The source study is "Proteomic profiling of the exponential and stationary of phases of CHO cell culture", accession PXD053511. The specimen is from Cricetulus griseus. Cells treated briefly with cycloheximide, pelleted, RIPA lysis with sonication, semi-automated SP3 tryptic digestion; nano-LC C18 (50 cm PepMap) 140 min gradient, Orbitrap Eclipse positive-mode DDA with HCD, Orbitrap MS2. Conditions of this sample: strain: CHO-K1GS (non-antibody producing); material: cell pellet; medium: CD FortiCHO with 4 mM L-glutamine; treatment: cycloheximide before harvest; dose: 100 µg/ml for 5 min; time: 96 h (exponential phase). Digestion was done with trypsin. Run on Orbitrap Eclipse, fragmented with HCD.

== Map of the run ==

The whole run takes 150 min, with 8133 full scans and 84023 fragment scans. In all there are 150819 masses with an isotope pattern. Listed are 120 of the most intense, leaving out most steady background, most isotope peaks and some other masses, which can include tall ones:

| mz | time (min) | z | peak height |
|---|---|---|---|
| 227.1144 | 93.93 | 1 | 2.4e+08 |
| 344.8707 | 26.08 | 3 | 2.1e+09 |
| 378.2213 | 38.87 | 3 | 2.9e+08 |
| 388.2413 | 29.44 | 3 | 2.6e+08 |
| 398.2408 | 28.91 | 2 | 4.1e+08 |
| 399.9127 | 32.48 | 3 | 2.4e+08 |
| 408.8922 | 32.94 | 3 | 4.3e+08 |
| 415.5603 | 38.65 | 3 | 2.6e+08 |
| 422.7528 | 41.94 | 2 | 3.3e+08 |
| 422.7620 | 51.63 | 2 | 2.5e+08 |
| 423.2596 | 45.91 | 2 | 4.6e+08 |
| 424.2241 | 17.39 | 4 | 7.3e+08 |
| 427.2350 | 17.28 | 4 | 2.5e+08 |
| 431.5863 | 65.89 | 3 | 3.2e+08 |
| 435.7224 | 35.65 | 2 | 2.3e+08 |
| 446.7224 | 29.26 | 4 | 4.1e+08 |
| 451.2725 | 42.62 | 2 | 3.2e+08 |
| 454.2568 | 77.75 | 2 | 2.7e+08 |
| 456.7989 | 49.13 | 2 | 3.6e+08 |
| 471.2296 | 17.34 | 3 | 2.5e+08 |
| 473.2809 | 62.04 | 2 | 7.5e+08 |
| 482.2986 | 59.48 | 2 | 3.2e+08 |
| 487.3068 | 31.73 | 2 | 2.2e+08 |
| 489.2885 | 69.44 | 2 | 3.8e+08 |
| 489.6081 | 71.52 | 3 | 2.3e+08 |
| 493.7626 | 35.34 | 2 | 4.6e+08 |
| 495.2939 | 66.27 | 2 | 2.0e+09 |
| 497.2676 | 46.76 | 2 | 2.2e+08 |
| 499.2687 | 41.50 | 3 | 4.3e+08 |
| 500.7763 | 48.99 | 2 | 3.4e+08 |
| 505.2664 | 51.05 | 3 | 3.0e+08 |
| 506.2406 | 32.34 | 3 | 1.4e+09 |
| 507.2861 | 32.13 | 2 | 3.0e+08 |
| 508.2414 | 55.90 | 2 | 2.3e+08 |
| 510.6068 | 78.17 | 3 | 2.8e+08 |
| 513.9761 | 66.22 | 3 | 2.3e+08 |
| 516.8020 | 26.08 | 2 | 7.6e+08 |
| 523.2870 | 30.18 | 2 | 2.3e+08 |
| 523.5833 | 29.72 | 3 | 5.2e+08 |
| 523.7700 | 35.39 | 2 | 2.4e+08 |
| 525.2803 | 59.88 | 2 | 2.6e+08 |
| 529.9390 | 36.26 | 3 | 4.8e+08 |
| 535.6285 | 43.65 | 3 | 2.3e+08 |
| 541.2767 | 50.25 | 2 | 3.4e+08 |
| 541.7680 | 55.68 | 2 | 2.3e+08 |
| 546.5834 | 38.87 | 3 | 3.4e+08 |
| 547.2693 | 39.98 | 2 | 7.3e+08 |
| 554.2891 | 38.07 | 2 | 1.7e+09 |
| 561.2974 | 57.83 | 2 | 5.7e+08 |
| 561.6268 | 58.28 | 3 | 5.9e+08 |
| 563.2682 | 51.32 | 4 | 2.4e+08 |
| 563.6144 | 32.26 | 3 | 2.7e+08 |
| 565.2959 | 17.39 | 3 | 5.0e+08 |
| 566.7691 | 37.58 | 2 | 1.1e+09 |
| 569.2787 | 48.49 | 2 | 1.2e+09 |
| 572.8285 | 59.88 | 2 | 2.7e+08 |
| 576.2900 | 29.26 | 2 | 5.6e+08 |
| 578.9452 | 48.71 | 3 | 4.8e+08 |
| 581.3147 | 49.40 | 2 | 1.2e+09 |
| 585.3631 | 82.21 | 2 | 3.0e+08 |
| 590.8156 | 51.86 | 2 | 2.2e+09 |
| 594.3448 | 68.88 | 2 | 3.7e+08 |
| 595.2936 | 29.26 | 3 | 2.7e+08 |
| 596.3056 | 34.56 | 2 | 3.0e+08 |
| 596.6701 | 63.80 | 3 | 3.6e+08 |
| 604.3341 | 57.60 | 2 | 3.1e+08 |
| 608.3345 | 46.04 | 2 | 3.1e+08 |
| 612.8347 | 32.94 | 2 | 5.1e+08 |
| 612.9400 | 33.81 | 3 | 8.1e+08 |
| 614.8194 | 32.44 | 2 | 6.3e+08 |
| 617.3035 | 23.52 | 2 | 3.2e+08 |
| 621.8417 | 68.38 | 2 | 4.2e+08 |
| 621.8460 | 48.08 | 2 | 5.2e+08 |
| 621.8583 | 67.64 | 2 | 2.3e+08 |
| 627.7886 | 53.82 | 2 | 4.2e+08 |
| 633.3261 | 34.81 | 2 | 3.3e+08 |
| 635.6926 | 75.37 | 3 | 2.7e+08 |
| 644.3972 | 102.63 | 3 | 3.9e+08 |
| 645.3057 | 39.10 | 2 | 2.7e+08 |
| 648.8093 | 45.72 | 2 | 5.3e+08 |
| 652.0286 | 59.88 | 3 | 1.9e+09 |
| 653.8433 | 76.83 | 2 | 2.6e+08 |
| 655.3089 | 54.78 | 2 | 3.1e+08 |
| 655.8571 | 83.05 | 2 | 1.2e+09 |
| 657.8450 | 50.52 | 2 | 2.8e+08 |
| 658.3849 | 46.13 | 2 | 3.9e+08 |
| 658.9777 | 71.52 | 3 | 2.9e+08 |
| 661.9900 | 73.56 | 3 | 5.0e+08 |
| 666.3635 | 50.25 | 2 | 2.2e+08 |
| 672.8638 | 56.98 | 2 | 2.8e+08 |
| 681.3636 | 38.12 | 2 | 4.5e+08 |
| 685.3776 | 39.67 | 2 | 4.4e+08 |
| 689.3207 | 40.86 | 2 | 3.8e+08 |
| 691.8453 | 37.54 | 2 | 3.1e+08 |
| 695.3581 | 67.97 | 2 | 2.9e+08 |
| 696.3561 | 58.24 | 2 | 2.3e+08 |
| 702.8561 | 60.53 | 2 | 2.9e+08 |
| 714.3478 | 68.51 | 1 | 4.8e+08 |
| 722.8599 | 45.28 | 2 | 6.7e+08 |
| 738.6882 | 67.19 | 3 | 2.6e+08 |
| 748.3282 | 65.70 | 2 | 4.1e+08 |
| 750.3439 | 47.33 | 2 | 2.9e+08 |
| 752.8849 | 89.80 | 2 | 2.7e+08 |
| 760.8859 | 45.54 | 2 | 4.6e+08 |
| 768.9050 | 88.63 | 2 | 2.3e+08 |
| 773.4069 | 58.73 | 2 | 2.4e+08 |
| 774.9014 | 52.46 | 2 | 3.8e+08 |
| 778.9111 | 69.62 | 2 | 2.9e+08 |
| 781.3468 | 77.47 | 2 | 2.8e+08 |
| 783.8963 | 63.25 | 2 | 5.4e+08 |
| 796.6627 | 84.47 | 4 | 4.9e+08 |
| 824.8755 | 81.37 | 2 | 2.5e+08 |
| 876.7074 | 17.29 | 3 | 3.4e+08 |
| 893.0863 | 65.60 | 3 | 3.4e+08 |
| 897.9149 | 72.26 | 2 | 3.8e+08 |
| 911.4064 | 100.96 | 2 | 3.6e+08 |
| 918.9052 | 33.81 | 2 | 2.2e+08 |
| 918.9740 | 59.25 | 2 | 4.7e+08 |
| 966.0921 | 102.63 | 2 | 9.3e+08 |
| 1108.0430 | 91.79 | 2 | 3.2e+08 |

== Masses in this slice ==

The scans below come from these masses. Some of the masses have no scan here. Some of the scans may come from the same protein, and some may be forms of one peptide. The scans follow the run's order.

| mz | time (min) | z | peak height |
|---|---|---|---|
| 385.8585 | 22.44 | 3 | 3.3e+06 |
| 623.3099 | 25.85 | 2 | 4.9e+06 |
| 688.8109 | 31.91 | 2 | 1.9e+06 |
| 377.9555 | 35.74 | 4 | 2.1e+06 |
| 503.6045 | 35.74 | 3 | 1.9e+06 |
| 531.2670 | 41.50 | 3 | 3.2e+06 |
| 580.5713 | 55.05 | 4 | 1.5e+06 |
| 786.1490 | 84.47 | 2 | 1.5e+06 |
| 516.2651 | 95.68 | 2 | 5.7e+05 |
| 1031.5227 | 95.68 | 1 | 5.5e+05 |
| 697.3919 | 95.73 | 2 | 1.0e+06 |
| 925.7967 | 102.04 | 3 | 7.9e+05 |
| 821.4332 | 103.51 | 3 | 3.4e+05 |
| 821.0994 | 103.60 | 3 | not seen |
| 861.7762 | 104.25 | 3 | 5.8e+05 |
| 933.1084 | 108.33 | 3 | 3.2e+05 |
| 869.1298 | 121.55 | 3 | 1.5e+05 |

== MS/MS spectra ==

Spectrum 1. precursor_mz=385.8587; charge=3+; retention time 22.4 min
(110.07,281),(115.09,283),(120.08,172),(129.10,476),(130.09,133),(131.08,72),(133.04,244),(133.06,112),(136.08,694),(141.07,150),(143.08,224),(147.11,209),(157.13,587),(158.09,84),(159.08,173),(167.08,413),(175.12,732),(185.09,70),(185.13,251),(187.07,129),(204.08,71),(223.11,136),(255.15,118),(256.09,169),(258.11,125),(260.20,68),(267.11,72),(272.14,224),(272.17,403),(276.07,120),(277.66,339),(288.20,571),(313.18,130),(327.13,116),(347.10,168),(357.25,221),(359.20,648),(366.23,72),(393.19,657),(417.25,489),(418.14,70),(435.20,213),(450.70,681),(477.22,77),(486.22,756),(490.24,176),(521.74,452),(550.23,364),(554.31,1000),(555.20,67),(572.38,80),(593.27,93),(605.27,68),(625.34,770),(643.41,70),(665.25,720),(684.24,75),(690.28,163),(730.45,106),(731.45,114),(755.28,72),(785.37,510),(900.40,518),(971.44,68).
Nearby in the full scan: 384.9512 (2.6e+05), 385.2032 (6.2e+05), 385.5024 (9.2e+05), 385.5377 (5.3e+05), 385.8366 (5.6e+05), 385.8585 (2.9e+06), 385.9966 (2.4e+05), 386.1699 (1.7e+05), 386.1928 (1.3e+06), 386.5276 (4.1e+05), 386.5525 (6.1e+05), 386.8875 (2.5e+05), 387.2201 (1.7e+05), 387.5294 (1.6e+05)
Fragment assignments:
mz,ion
110.07,imm H
115.09,internal AA-CO
133.04,imm C(cam)
143.08,internal AA
157.13,a2
158.09,y1-NH3
159.08,internal AD-CO
175.12,y1
185.13,b2
187.07,internal AD
258.11,internal AAD
267.11,internal HE
276.07,internal DC(+57.02)
277.66,y4^2
288.20,y2
313.18,y5^2
347.10,internal ADC(+57.02)
393.19,y6^2
417.25,y3
418.14,internal AADC(+57.02)
450.70,y7^2
477.22,y8-H2O^2
486.22,y8^2
521.74,y9^2
554.31,y4
625.34,y5
785.37,y6
900.40,y7
971.44,y8
Peptide call: LAADC(+57.02)AHELR, 0.99
Source protein: Dehydrogenase/reductase 1 (Dhrs1, G3HDD0)
Likely interfering peptide: RDYDDMSPR/3 at m/z 385.50, with b2 272.14, y2 272.17, y3 359.20, b3 435.20, y4 490.24, b4 550.23, y5 605.27, b5 665.25

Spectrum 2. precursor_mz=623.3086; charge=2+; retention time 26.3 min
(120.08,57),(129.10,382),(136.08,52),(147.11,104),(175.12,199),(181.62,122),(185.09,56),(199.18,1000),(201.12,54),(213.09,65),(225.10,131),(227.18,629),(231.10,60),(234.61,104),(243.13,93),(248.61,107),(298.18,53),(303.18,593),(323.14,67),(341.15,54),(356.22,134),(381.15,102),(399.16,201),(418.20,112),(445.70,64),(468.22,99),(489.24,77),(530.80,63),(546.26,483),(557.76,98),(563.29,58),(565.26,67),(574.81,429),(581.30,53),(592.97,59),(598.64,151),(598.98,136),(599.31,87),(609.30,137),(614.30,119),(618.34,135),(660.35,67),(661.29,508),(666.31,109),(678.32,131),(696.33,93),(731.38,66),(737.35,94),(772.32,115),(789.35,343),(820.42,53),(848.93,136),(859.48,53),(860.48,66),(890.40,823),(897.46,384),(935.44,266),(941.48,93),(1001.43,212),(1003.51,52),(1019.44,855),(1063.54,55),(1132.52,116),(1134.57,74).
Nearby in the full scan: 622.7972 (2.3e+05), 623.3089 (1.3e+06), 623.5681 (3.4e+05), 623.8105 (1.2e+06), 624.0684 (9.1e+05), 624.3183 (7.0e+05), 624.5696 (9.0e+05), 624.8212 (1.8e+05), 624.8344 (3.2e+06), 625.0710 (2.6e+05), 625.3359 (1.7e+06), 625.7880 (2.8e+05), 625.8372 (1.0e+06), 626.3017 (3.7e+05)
Fragment assignments:
mz,ion
175.12,y1
199.18,a2
213.09,internal ET-H2O
227.18,b2
231.10,internal ET
243.13,internal LE
303.18,y2
356.22,b3
418.20,y3
445.70,y8^2
489.24,y4
546.26,y5
557.76,y10-H2O^2
614.30,parent-H2O^2
661.29,y6
772.32,y7-NH3
789.35,y7
890.40,y8
1001.43,y9-H2O
1019.44,y9
1132.52,y10
Peptide call: LLETQDGADQR, 0.99
Source protein: Kinetochore protein Spc24 (Spc24, A0A9J7JNN2)

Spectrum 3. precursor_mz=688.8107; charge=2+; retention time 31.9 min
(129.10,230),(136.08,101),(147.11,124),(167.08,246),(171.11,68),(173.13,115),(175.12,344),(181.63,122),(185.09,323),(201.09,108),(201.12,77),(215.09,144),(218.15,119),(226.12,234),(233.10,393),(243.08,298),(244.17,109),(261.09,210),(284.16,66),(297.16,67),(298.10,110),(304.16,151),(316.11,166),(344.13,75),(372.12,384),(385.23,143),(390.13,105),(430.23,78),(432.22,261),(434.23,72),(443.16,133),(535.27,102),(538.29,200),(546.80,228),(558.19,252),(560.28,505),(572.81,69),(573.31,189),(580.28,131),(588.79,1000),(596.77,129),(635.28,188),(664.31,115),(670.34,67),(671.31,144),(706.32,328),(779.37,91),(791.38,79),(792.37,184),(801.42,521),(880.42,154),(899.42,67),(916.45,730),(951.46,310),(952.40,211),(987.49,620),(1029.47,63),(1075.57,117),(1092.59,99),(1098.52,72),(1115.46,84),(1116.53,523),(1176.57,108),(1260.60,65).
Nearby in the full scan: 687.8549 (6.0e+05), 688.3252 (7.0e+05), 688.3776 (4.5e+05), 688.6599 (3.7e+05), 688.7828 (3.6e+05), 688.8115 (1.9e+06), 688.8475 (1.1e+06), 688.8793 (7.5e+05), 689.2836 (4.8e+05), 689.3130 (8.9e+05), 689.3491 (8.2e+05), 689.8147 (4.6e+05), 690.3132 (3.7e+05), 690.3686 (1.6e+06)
Fragment assignments:
mz,ion
175.12,y1
201.09,internal EA
233.10,a2
243.08,b2-H2O
261.09,b2
298.10,internal EAD-H2O
304.16,y2
316.11,internal EAD
372.12,b3-H2O
390.13,b3
432.22,y3
443.16,b4-H2O
558.19,b5-H2O
560.28,y4
671.31,y5-NH3
801.42,y6
899.42,y7-NH3
916.45,y7
987.49,y8
1098.52,y9-H2O
1116.53,y9
Peptide call: EMEADLQQQER, 0.99
Source protein: Kinetochore protein Spc24 (Spc24, A0A9J7JNN2)
Likely interfering peptide: SLPQATSQGSC(+57.02)LK/2 at m/z 688.85, with y1 147.11, b2 201.12, y7 779.37, y8 880.42, y9 951.46, y11 1176.57

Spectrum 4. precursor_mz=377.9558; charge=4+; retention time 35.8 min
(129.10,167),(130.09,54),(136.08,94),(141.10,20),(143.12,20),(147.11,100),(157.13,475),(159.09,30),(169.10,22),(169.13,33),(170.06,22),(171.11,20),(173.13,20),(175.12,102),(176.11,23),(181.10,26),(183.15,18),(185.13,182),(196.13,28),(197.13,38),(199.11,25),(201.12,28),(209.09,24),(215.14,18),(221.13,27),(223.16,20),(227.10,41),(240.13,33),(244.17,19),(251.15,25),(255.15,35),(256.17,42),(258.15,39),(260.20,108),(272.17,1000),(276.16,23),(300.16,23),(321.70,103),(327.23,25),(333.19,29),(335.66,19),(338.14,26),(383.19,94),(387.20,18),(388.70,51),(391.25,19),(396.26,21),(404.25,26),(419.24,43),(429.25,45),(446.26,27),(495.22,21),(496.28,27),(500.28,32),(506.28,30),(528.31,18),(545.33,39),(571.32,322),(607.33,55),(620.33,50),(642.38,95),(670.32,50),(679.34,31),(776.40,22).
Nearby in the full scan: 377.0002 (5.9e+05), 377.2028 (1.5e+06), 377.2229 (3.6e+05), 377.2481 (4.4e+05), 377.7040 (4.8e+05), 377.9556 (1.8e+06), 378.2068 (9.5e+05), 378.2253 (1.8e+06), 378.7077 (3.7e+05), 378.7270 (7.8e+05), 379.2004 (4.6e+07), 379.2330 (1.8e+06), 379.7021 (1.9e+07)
Fragment assignments:
mz,ion
129.10,y1-H2O
130.09,y1-NH3
141.10,a2
147.11,y1
169.10,b2
258.15,y2-H2O
276.16,y2
388.70,b7^2
391.25,a4
404.25,y3
419.24,b4
620.33,y5
776.40,b7
Peptide call: PALHIEDLSEKEK, 0.90
Source protein: Guanine nucleotide-binding protein subunit gamma (Gng11, G3GXI4)

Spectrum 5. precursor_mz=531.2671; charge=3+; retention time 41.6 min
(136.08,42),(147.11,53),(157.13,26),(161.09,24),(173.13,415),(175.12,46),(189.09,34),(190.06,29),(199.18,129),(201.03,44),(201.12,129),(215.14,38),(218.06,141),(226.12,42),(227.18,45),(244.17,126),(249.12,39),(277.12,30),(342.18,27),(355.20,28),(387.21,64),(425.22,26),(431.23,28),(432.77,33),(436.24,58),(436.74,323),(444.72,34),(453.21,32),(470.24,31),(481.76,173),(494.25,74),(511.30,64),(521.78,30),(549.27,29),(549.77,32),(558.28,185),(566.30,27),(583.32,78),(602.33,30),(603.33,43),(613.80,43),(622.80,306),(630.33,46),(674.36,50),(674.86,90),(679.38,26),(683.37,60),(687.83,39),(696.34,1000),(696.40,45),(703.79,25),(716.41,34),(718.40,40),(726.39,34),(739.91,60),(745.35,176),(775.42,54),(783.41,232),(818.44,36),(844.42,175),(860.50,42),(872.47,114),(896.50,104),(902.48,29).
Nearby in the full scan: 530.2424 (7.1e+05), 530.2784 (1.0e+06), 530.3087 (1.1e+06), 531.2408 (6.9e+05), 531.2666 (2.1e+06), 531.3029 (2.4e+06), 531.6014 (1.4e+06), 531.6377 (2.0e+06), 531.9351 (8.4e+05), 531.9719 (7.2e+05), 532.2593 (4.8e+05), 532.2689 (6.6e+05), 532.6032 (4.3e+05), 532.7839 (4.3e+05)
Fragment assignments:
mz,ion
173.13,a2
175.12,y1
201.12,b2
249.12,internal FE-CO
277.12,internal FE
387.21,y6^2
444.72,y7^2
494.25,y8^2
549.27,y9-H2O^2
549.77,y9-NH3^2
558.28,y9^2
613.80,y10-H2O^2
622.80,y10^2
687.83,y11-NH3^2
696.34,y11^2
Peptide call: SLFEQVDREQQGR, 0.99
Source protein: Dehydrogenase/reductase 1 (Dhrs1, G3HDD0)
Likely interfering peptide: ILQNNLLGSQGAHVK/3 at m/z 531.30, with y1 147.11, b2 227.18, y5 511.30, b5 583.32, y7 726.39, y8 783.41, y9 896.50

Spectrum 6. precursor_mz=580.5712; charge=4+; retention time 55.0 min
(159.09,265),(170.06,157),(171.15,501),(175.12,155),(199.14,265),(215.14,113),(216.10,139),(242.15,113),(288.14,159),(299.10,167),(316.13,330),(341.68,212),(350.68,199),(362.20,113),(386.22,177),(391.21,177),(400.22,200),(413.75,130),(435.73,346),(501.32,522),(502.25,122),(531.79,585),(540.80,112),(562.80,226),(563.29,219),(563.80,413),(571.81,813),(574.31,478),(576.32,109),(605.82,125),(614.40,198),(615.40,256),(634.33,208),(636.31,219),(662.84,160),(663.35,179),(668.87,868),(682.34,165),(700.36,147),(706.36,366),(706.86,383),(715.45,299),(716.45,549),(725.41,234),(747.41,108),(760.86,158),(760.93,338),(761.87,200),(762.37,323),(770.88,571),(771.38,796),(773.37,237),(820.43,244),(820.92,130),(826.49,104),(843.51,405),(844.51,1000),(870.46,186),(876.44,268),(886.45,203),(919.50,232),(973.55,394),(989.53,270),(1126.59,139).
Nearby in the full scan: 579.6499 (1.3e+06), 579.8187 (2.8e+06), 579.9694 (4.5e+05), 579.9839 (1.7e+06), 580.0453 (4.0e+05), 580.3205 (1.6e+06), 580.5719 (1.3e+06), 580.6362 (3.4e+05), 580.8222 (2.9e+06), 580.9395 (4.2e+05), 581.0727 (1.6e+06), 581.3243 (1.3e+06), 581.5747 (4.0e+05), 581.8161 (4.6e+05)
Fragment assignments:
mz,ion
341.68,b7-H2O^2
350.68,b7^2
362.20,y3
391.21,b8-H2O^2
400.22,b8^2
435.73,b9^2
502.25,b5
540.80,b11^2
563.80,y10^2
576.32,parent-NH3^4
663.35,internal PIHLDS
668.87,y12^2
682.34,b7-H2O
700.36,b7
725.41,y13^2
760.93,y14^2
870.46,b9
876.44,y8
989.53,y9
1126.59,y10
Peptide call: GIHHGPTVALPIHLDSAQLSQK, 0.99
Source protein: Kinetochore protein Spc24 (Spc24, A0A9J7JNN2)
Likely interfering peptide: WEQTLGAVVR/2 at m/z 579.82, with y1 175.12, b2 316.13, y5 501.32, y6 614.40, y7 715.45, y8 843.51

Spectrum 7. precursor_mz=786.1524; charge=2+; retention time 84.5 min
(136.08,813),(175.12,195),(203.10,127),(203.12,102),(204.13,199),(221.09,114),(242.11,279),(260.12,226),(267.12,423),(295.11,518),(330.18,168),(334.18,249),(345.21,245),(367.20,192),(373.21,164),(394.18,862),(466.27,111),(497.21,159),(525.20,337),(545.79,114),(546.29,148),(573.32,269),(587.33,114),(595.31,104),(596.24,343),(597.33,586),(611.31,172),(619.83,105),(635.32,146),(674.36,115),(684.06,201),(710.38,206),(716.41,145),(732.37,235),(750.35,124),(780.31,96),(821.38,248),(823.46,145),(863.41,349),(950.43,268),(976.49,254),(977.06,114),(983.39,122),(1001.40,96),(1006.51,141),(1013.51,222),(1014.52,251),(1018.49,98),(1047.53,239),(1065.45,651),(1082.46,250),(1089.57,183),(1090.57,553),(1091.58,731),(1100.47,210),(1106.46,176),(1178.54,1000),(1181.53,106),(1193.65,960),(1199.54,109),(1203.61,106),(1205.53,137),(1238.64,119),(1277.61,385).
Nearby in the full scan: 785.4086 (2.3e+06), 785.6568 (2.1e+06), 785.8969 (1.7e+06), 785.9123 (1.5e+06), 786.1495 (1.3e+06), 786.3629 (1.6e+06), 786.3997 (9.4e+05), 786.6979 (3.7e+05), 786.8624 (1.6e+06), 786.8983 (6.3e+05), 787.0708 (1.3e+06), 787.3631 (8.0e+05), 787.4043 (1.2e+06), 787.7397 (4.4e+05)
Fragment assignments: nothing assigned
Peptide call: unidentified
Several fragments fit a peptide of similar m/z: M(+15.99)FVLDEADEMLSR/2 at m/z 786.36, with y1 175.12, b2 295.11, b3 394.18, y5 635.32, y6 750.35, y7 821.38, y8 950.43, y9 1065.45, y10 1178.54, y11 1277.61

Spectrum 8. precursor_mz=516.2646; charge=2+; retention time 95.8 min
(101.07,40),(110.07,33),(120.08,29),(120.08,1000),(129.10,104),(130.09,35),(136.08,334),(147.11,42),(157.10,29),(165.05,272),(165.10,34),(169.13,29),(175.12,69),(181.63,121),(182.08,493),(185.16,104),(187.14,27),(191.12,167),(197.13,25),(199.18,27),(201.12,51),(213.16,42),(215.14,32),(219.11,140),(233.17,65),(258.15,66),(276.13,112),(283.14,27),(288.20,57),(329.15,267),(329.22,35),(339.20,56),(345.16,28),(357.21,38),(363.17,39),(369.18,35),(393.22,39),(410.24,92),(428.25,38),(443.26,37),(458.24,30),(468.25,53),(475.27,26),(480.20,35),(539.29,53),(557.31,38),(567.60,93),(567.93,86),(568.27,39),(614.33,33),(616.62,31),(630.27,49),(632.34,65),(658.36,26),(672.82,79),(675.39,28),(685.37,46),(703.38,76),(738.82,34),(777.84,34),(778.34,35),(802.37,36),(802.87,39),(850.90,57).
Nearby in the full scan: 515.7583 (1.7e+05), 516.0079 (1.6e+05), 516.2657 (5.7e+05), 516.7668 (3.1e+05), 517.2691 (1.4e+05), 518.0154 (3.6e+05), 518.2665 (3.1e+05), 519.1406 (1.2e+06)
Fragment assignments:
mz,ion
101.07,imm Q
120.08,imm F
129.10,internal GV-CO
136.08,imm Y
157.10,internal GV
182.08,y1
191.12,internal AF-CO
201.12,internal SL
219.11,internal AF
258.15,internal SLG
276.13,b2
329.15,y2
345.16,b3-H2O
357.21,internal SLGV
363.17,b3
458.24,b4-H2O
614.33,b6-H2O
632.34,b6
675.39,a7
685.37,b7-H2O
703.38,b7
Peptide call: FQSLGVAFY, 0.99
Source protein: Ras-related protein Rab-7a (Rab7a, G3HID1)

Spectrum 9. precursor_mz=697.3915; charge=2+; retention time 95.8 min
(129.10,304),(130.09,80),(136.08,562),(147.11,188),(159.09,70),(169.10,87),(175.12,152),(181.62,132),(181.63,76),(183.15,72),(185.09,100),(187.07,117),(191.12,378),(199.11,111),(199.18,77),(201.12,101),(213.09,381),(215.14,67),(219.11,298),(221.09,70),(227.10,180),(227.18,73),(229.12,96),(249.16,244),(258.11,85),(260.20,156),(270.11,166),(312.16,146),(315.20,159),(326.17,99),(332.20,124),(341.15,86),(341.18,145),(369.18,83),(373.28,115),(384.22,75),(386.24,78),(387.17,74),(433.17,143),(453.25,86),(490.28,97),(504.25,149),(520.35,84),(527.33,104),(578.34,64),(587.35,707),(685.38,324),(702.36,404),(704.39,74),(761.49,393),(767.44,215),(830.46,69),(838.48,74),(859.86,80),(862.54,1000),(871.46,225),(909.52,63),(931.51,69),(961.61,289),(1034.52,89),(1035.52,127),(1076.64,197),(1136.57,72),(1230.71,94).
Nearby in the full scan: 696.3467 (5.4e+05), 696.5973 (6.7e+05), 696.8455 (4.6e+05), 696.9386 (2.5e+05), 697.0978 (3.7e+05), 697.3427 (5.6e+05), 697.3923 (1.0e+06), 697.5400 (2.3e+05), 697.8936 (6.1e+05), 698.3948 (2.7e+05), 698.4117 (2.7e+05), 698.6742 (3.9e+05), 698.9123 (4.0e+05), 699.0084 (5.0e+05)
Fragment assignments:
mz,ion
129.10,y1-H2O
130.09,y1-NH3
136.08,imm Y
147.11,y1
221.09,b2
260.20,y2
270.11,internal GPD
312.16,internal PDV
332.20,internal ALF
369.18,internal GPDV
373.28,y3
433.17,b4
520.35,y4
578.34,y11-H2O^2
587.35,y11^2
761.49,y7
862.54,y8
961.61,y9
1076.64,y10
1230.71,y12
Peptide call: YGPDVTGALFILK, 0.99
Source protein: Distal membrane-arm assembly complex protein 2 (A0A8C2QKA2)

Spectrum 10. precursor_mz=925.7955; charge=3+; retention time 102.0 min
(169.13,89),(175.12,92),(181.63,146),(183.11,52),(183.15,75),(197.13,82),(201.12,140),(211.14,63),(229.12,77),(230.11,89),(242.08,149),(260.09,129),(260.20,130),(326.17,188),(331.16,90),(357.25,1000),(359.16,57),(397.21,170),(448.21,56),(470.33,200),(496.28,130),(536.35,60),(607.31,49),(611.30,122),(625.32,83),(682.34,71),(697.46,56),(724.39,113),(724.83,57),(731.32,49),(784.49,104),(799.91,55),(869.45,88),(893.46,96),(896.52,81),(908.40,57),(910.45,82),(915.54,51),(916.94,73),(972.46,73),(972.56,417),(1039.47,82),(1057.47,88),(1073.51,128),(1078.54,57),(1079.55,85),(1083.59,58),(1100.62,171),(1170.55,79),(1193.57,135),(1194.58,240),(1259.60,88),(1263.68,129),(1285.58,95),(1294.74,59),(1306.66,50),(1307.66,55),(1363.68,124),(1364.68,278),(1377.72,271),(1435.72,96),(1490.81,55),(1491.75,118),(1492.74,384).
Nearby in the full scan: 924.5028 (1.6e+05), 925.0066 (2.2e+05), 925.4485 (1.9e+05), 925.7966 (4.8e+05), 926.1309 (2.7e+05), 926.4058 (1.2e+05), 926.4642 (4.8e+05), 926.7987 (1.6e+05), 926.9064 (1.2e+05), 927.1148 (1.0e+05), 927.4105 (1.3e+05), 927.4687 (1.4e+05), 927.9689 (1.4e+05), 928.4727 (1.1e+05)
Fragment assignments:
mz,ion
169.13,internal VP-CO
183.15,internal LP-CO
197.13,internal VP
201.12,a2
211.14,internal LP
229.12,b2
260.20,y2
326.17,b3
357.25,y3
397.21,internal PVEA
470.33,y4
496.28,internal PVEAV
607.31,b6-H2O
611.30,internal PVEAVD
625.32,b6
697.46,y6
724.39,b7
784.49,y7
910.45,b9
915.54,y8
972.56,y9
1083.59,y10-NH3
1100.62,y10
1263.68,y11
1285.58,b13
1377.72,y12
1490.81,y13
Peptide call: EVPVEAVDASGC(+57.02)AINYQGMSNLLPLK, 0.99
Source protein: Distal membrane-arm assembly complex protein 2 (A0A8C2QKA2)
Likely interfering peptide: DSGVGAGIDSYYEYLLK/2 at m/z 925.45, with b3 260.09, b4 359.16, y4 536.35, y8 1078.54, y9 1193.57, y10 1306.66, y11 1363.68

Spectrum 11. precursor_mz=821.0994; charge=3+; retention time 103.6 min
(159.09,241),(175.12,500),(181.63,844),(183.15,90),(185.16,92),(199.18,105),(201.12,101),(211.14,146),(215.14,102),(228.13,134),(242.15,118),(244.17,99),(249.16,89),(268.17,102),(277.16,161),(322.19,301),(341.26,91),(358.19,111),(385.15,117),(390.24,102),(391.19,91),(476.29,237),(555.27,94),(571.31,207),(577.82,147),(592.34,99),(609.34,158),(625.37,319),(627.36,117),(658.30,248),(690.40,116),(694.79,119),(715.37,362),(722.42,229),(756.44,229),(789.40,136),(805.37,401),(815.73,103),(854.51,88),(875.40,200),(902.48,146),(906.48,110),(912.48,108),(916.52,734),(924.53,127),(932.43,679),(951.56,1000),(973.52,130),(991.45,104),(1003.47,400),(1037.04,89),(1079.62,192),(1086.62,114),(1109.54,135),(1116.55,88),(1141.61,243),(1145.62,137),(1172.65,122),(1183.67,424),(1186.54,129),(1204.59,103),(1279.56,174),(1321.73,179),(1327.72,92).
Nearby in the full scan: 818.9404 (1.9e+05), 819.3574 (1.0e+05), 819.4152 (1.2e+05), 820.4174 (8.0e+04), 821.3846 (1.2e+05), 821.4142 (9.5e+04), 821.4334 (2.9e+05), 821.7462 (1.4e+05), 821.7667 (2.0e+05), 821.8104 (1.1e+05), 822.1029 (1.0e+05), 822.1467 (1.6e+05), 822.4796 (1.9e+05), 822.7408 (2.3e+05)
Fragment assignments:
mz,ion
175.12,y1
242.15,internal LAG
249.16,a2
277.16,b2
358.19,y6^2
390.24,b3
391.19,y3
715.37,y6
875.40,y7
932.43,y8
1003.47,y9
1116.55,y10
1145.62,b10
1327.72,b12-H2O
Peptide call: LYLLANSLQELSLAGC(+57.02)PQVSER, 0.90
Source protein: Distal membrane-arm assembly complex protein 2 (A0A8C2QKA2)
Likely interfering peptide: GGIFKPGVPAFTVLQPEGPLAVLR/3 at m/z 821.81, with b3 228.13, b8 756.44, y8 854.51, b10 924.53, y9 951.56, y10 1079.62, b12 1172.65

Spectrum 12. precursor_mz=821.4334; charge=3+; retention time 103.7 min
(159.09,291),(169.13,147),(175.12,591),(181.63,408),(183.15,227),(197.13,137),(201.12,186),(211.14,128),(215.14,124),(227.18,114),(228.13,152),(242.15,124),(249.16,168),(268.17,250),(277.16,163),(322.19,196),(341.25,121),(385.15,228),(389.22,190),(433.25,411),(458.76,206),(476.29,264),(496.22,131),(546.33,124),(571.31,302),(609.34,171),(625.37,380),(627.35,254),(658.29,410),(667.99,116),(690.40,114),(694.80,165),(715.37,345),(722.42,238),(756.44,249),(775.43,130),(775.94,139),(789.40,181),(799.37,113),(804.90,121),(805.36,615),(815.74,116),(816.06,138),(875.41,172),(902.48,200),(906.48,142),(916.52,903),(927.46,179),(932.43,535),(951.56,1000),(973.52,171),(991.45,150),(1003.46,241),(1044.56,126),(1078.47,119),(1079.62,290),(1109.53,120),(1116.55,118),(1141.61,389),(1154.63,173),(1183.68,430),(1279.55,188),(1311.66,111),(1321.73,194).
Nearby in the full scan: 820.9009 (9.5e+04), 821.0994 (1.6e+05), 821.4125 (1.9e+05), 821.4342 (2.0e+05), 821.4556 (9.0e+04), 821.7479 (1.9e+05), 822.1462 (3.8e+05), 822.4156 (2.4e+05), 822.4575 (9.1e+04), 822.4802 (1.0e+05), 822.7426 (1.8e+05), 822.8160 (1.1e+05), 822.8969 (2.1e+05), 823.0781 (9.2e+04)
Fragment assignments:
mz,ion
175.12,y1
249.16,a2
277.16,b2
715.37,y6
775.43,b7
875.41,y7
932.43,y8
1003.46,y9
1116.55,y10
Peptide call: LYLLANSLQELSLAGC(+57.02)PQVSER as its M+1 isotope, 0.90
Source protein: Distal membrane-arm assembly complex protein 2 (A0A8C2QKA2)

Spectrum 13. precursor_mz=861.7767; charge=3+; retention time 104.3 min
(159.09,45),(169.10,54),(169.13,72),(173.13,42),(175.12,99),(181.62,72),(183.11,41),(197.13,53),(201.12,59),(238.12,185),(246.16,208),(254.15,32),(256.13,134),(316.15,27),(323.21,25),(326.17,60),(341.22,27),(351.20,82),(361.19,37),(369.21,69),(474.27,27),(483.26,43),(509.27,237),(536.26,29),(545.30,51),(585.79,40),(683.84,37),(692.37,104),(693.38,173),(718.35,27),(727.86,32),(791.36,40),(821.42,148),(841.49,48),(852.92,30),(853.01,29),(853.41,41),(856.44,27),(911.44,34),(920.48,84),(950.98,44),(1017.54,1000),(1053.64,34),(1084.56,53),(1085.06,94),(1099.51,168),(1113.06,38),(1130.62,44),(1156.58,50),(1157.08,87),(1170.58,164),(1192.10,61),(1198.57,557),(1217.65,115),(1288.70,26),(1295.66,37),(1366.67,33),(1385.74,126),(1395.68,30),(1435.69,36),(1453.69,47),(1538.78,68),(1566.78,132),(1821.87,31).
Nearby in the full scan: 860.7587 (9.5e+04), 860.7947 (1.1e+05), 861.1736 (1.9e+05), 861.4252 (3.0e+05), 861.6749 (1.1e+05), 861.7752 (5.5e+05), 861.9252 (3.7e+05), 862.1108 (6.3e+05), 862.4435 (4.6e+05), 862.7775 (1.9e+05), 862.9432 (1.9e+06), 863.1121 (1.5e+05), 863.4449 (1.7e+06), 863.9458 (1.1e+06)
Fragment assignments: nothing assigned
Peptide call: not identified

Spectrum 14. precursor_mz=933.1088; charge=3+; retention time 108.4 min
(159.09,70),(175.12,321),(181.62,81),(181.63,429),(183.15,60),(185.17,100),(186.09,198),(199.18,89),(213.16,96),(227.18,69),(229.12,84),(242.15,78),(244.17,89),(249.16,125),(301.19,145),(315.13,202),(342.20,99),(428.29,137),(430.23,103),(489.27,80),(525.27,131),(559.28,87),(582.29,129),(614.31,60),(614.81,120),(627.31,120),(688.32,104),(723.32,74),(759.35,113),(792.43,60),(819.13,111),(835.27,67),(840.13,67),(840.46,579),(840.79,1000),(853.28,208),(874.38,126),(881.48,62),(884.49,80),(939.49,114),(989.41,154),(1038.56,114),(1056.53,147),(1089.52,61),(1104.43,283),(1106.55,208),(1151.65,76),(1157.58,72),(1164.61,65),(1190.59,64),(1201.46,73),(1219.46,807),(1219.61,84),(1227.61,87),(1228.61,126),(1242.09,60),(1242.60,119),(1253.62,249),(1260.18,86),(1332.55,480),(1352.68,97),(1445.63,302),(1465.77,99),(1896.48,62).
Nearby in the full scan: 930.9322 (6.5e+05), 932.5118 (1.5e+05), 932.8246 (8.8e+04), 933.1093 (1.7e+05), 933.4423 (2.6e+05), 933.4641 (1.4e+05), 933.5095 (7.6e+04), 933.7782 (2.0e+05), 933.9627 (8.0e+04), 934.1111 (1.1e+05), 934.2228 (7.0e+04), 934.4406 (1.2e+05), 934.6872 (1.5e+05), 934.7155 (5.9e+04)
Fragment assignments:
mz,ion
186.09,b2
199.18,internal LL-CO
227.18,internal LL
229.12,internal LD
242.15,internal LQ
244.17,y2
301.19,y3
315.13,b3
430.23,y4
525.27,b5
559.28,y5
582.29,b6
688.32,y6
723.32,y13^2
759.35,y7
874.38,y8
989.41,y9
1089.52,b11-NH3
1104.43,y10
1106.55,b11
1201.46,y11-H2O
1219.46,y11
1242.09,y23^2
1253.62,b12
1332.55,y12
1352.68,b13
1445.63,y13
1465.77,b14
Peptide call: GQEPLGPDALQFVLLDDDDAEEEGPK, 0.99
Source protein: Transcription factor 25 (I79_000195, G3GRQ2)
Likely interfering peptide: IVEFLQSFDEITAM(+15.99)TGDGVNDAPALK/3 at m/z 933.13, with b2 213.16, b3 342.20, y4 428.29, b4 489.27, y9 884.49, y11 1056.53, y12 1157.58

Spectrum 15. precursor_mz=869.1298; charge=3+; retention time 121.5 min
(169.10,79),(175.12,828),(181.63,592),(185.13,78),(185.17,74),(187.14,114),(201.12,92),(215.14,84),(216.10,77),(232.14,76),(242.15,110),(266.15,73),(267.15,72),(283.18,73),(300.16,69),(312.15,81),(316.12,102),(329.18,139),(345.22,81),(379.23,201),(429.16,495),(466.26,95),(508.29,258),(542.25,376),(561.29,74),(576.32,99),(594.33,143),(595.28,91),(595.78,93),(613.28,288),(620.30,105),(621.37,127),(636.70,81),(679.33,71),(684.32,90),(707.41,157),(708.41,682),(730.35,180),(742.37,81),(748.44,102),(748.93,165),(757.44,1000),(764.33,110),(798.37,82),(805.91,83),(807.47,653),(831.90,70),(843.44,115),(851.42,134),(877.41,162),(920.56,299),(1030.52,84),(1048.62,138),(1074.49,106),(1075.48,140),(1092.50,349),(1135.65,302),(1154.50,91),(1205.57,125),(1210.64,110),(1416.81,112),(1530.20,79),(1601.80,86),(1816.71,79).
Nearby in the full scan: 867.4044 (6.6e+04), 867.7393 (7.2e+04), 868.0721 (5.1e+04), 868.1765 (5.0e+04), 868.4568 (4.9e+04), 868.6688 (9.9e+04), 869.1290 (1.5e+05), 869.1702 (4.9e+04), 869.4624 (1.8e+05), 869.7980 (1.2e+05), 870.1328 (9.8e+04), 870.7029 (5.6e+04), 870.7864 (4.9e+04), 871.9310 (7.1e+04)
Fragment assignments:
mz,ion
169.10,internal PA
175.12,y1
185.13,internal AL
201.12,internal IS
216.10,internal SQ
232.14,y2
242.15,internal QL
266.15,internal PPA
267.15,a2
316.12,internal DAE
329.18,internal ISQ
345.22,y3
379.23,internal PPAL
466.26,internal PPALS
508.29,y4
594.33,internal PPALSQ
613.28,internal PDAEIS
621.37,y5
708.41,y6
748.44,y14-H2O^2
748.93,y14-NH3^2
757.44,y14^2
764.33,b7
807.47,y7
877.41,b8
920.56,y8
1048.62,y9
1074.49,b10-H2O
1075.48,b10-H2O M+1
1092.50,b10
1135.65,y10
1416.81,y13
Peptide call: FFGPDAEISQPPALSQLVSLYLGR, 0.99
Source protein: Transcription factor 25 (I79_000195, G3GRQ2)

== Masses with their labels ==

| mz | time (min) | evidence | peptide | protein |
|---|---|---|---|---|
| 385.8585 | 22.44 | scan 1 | LAADC(+57.02)AHELR | Dhrs1 |
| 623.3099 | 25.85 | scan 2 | LLETQDGADQR | Spc24 |
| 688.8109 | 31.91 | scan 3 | EMEADLQQQER | Spc24 |
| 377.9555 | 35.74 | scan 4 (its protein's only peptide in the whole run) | PALHIEDLSEKEK | Gng11 (rests on one peptide) |
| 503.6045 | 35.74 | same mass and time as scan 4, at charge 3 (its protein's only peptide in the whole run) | PALHIEDLSEKEK | Gng11 (rests on one peptide) |
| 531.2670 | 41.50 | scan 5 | SLFEQVDREQQGR | Dhrs1 |
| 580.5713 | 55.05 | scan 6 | GIHHGPTVALPIHLDSAQLSQK | Spc24 |
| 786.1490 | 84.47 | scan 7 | no label | - |
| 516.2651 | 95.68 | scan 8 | FQSLGVAFY | Rab7a |
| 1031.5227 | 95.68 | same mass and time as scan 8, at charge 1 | FQSLGVAFY | Rab7a |
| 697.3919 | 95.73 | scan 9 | YGPDVTGALFILK | Distal membrane-arm assembly complex protein 2 (A0A8C2QKA2) |
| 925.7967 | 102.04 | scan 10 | EVPVEAVDASGC(+57.02)AINYQGMSNLLPLK | Distal membrane-arm assembly complex protein 2 (A0A8C2QKA2) |
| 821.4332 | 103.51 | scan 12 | LYLLANSLQELSLAGC(+57.02)PQVSER as its M+1 isotope | Distal membrane-arm assembly complex protein 2 (A0A8C2QKA2) |
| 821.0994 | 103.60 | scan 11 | LYLLANSLQELSLAGC(+57.02)PQVSER | Distal membrane-arm assembly complex protein 2 (A0A8C2QKA2) |
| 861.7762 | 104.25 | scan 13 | no label | - |
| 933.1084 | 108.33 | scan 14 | GQEPLGPDALQFVLLDDDDAEEEGPK | Transcription factor 25 (G3GRQ2) |
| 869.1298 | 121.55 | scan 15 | FFGPDAEISQPPALSQLVSLYLGR | Transcription factor 25 (G3GRQ2) |

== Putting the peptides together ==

- Scans 1 and 5: 2 peptides of Dehydrogenase/reductase 1 (Dhrs1, G3HDD0). These scans cover residues 73-85 and 173-182 of its 313 residues.
- Scans 2, 3 and 6: 3 peptides of Kinetochore protein Spc24 (Spc24, A0A9J7JNN2). These scans cover residues 45-55, 117-127 and 166-187 of its 201 residues.
- Scans 9, 10, 11 and 12: 3 peptides of Distal membrane-arm assembly complex protein 2 (A0A8C2QKA2). These scans cover residues 80-92, 122-147 and 168-189 of its 256 residues.
- Scans 14 and 15: 2 peptides of Transcription factor 25 (I79_000195, G3GRQ2). These scans cover residues 515-540 and 935-958 of its 1129 residues.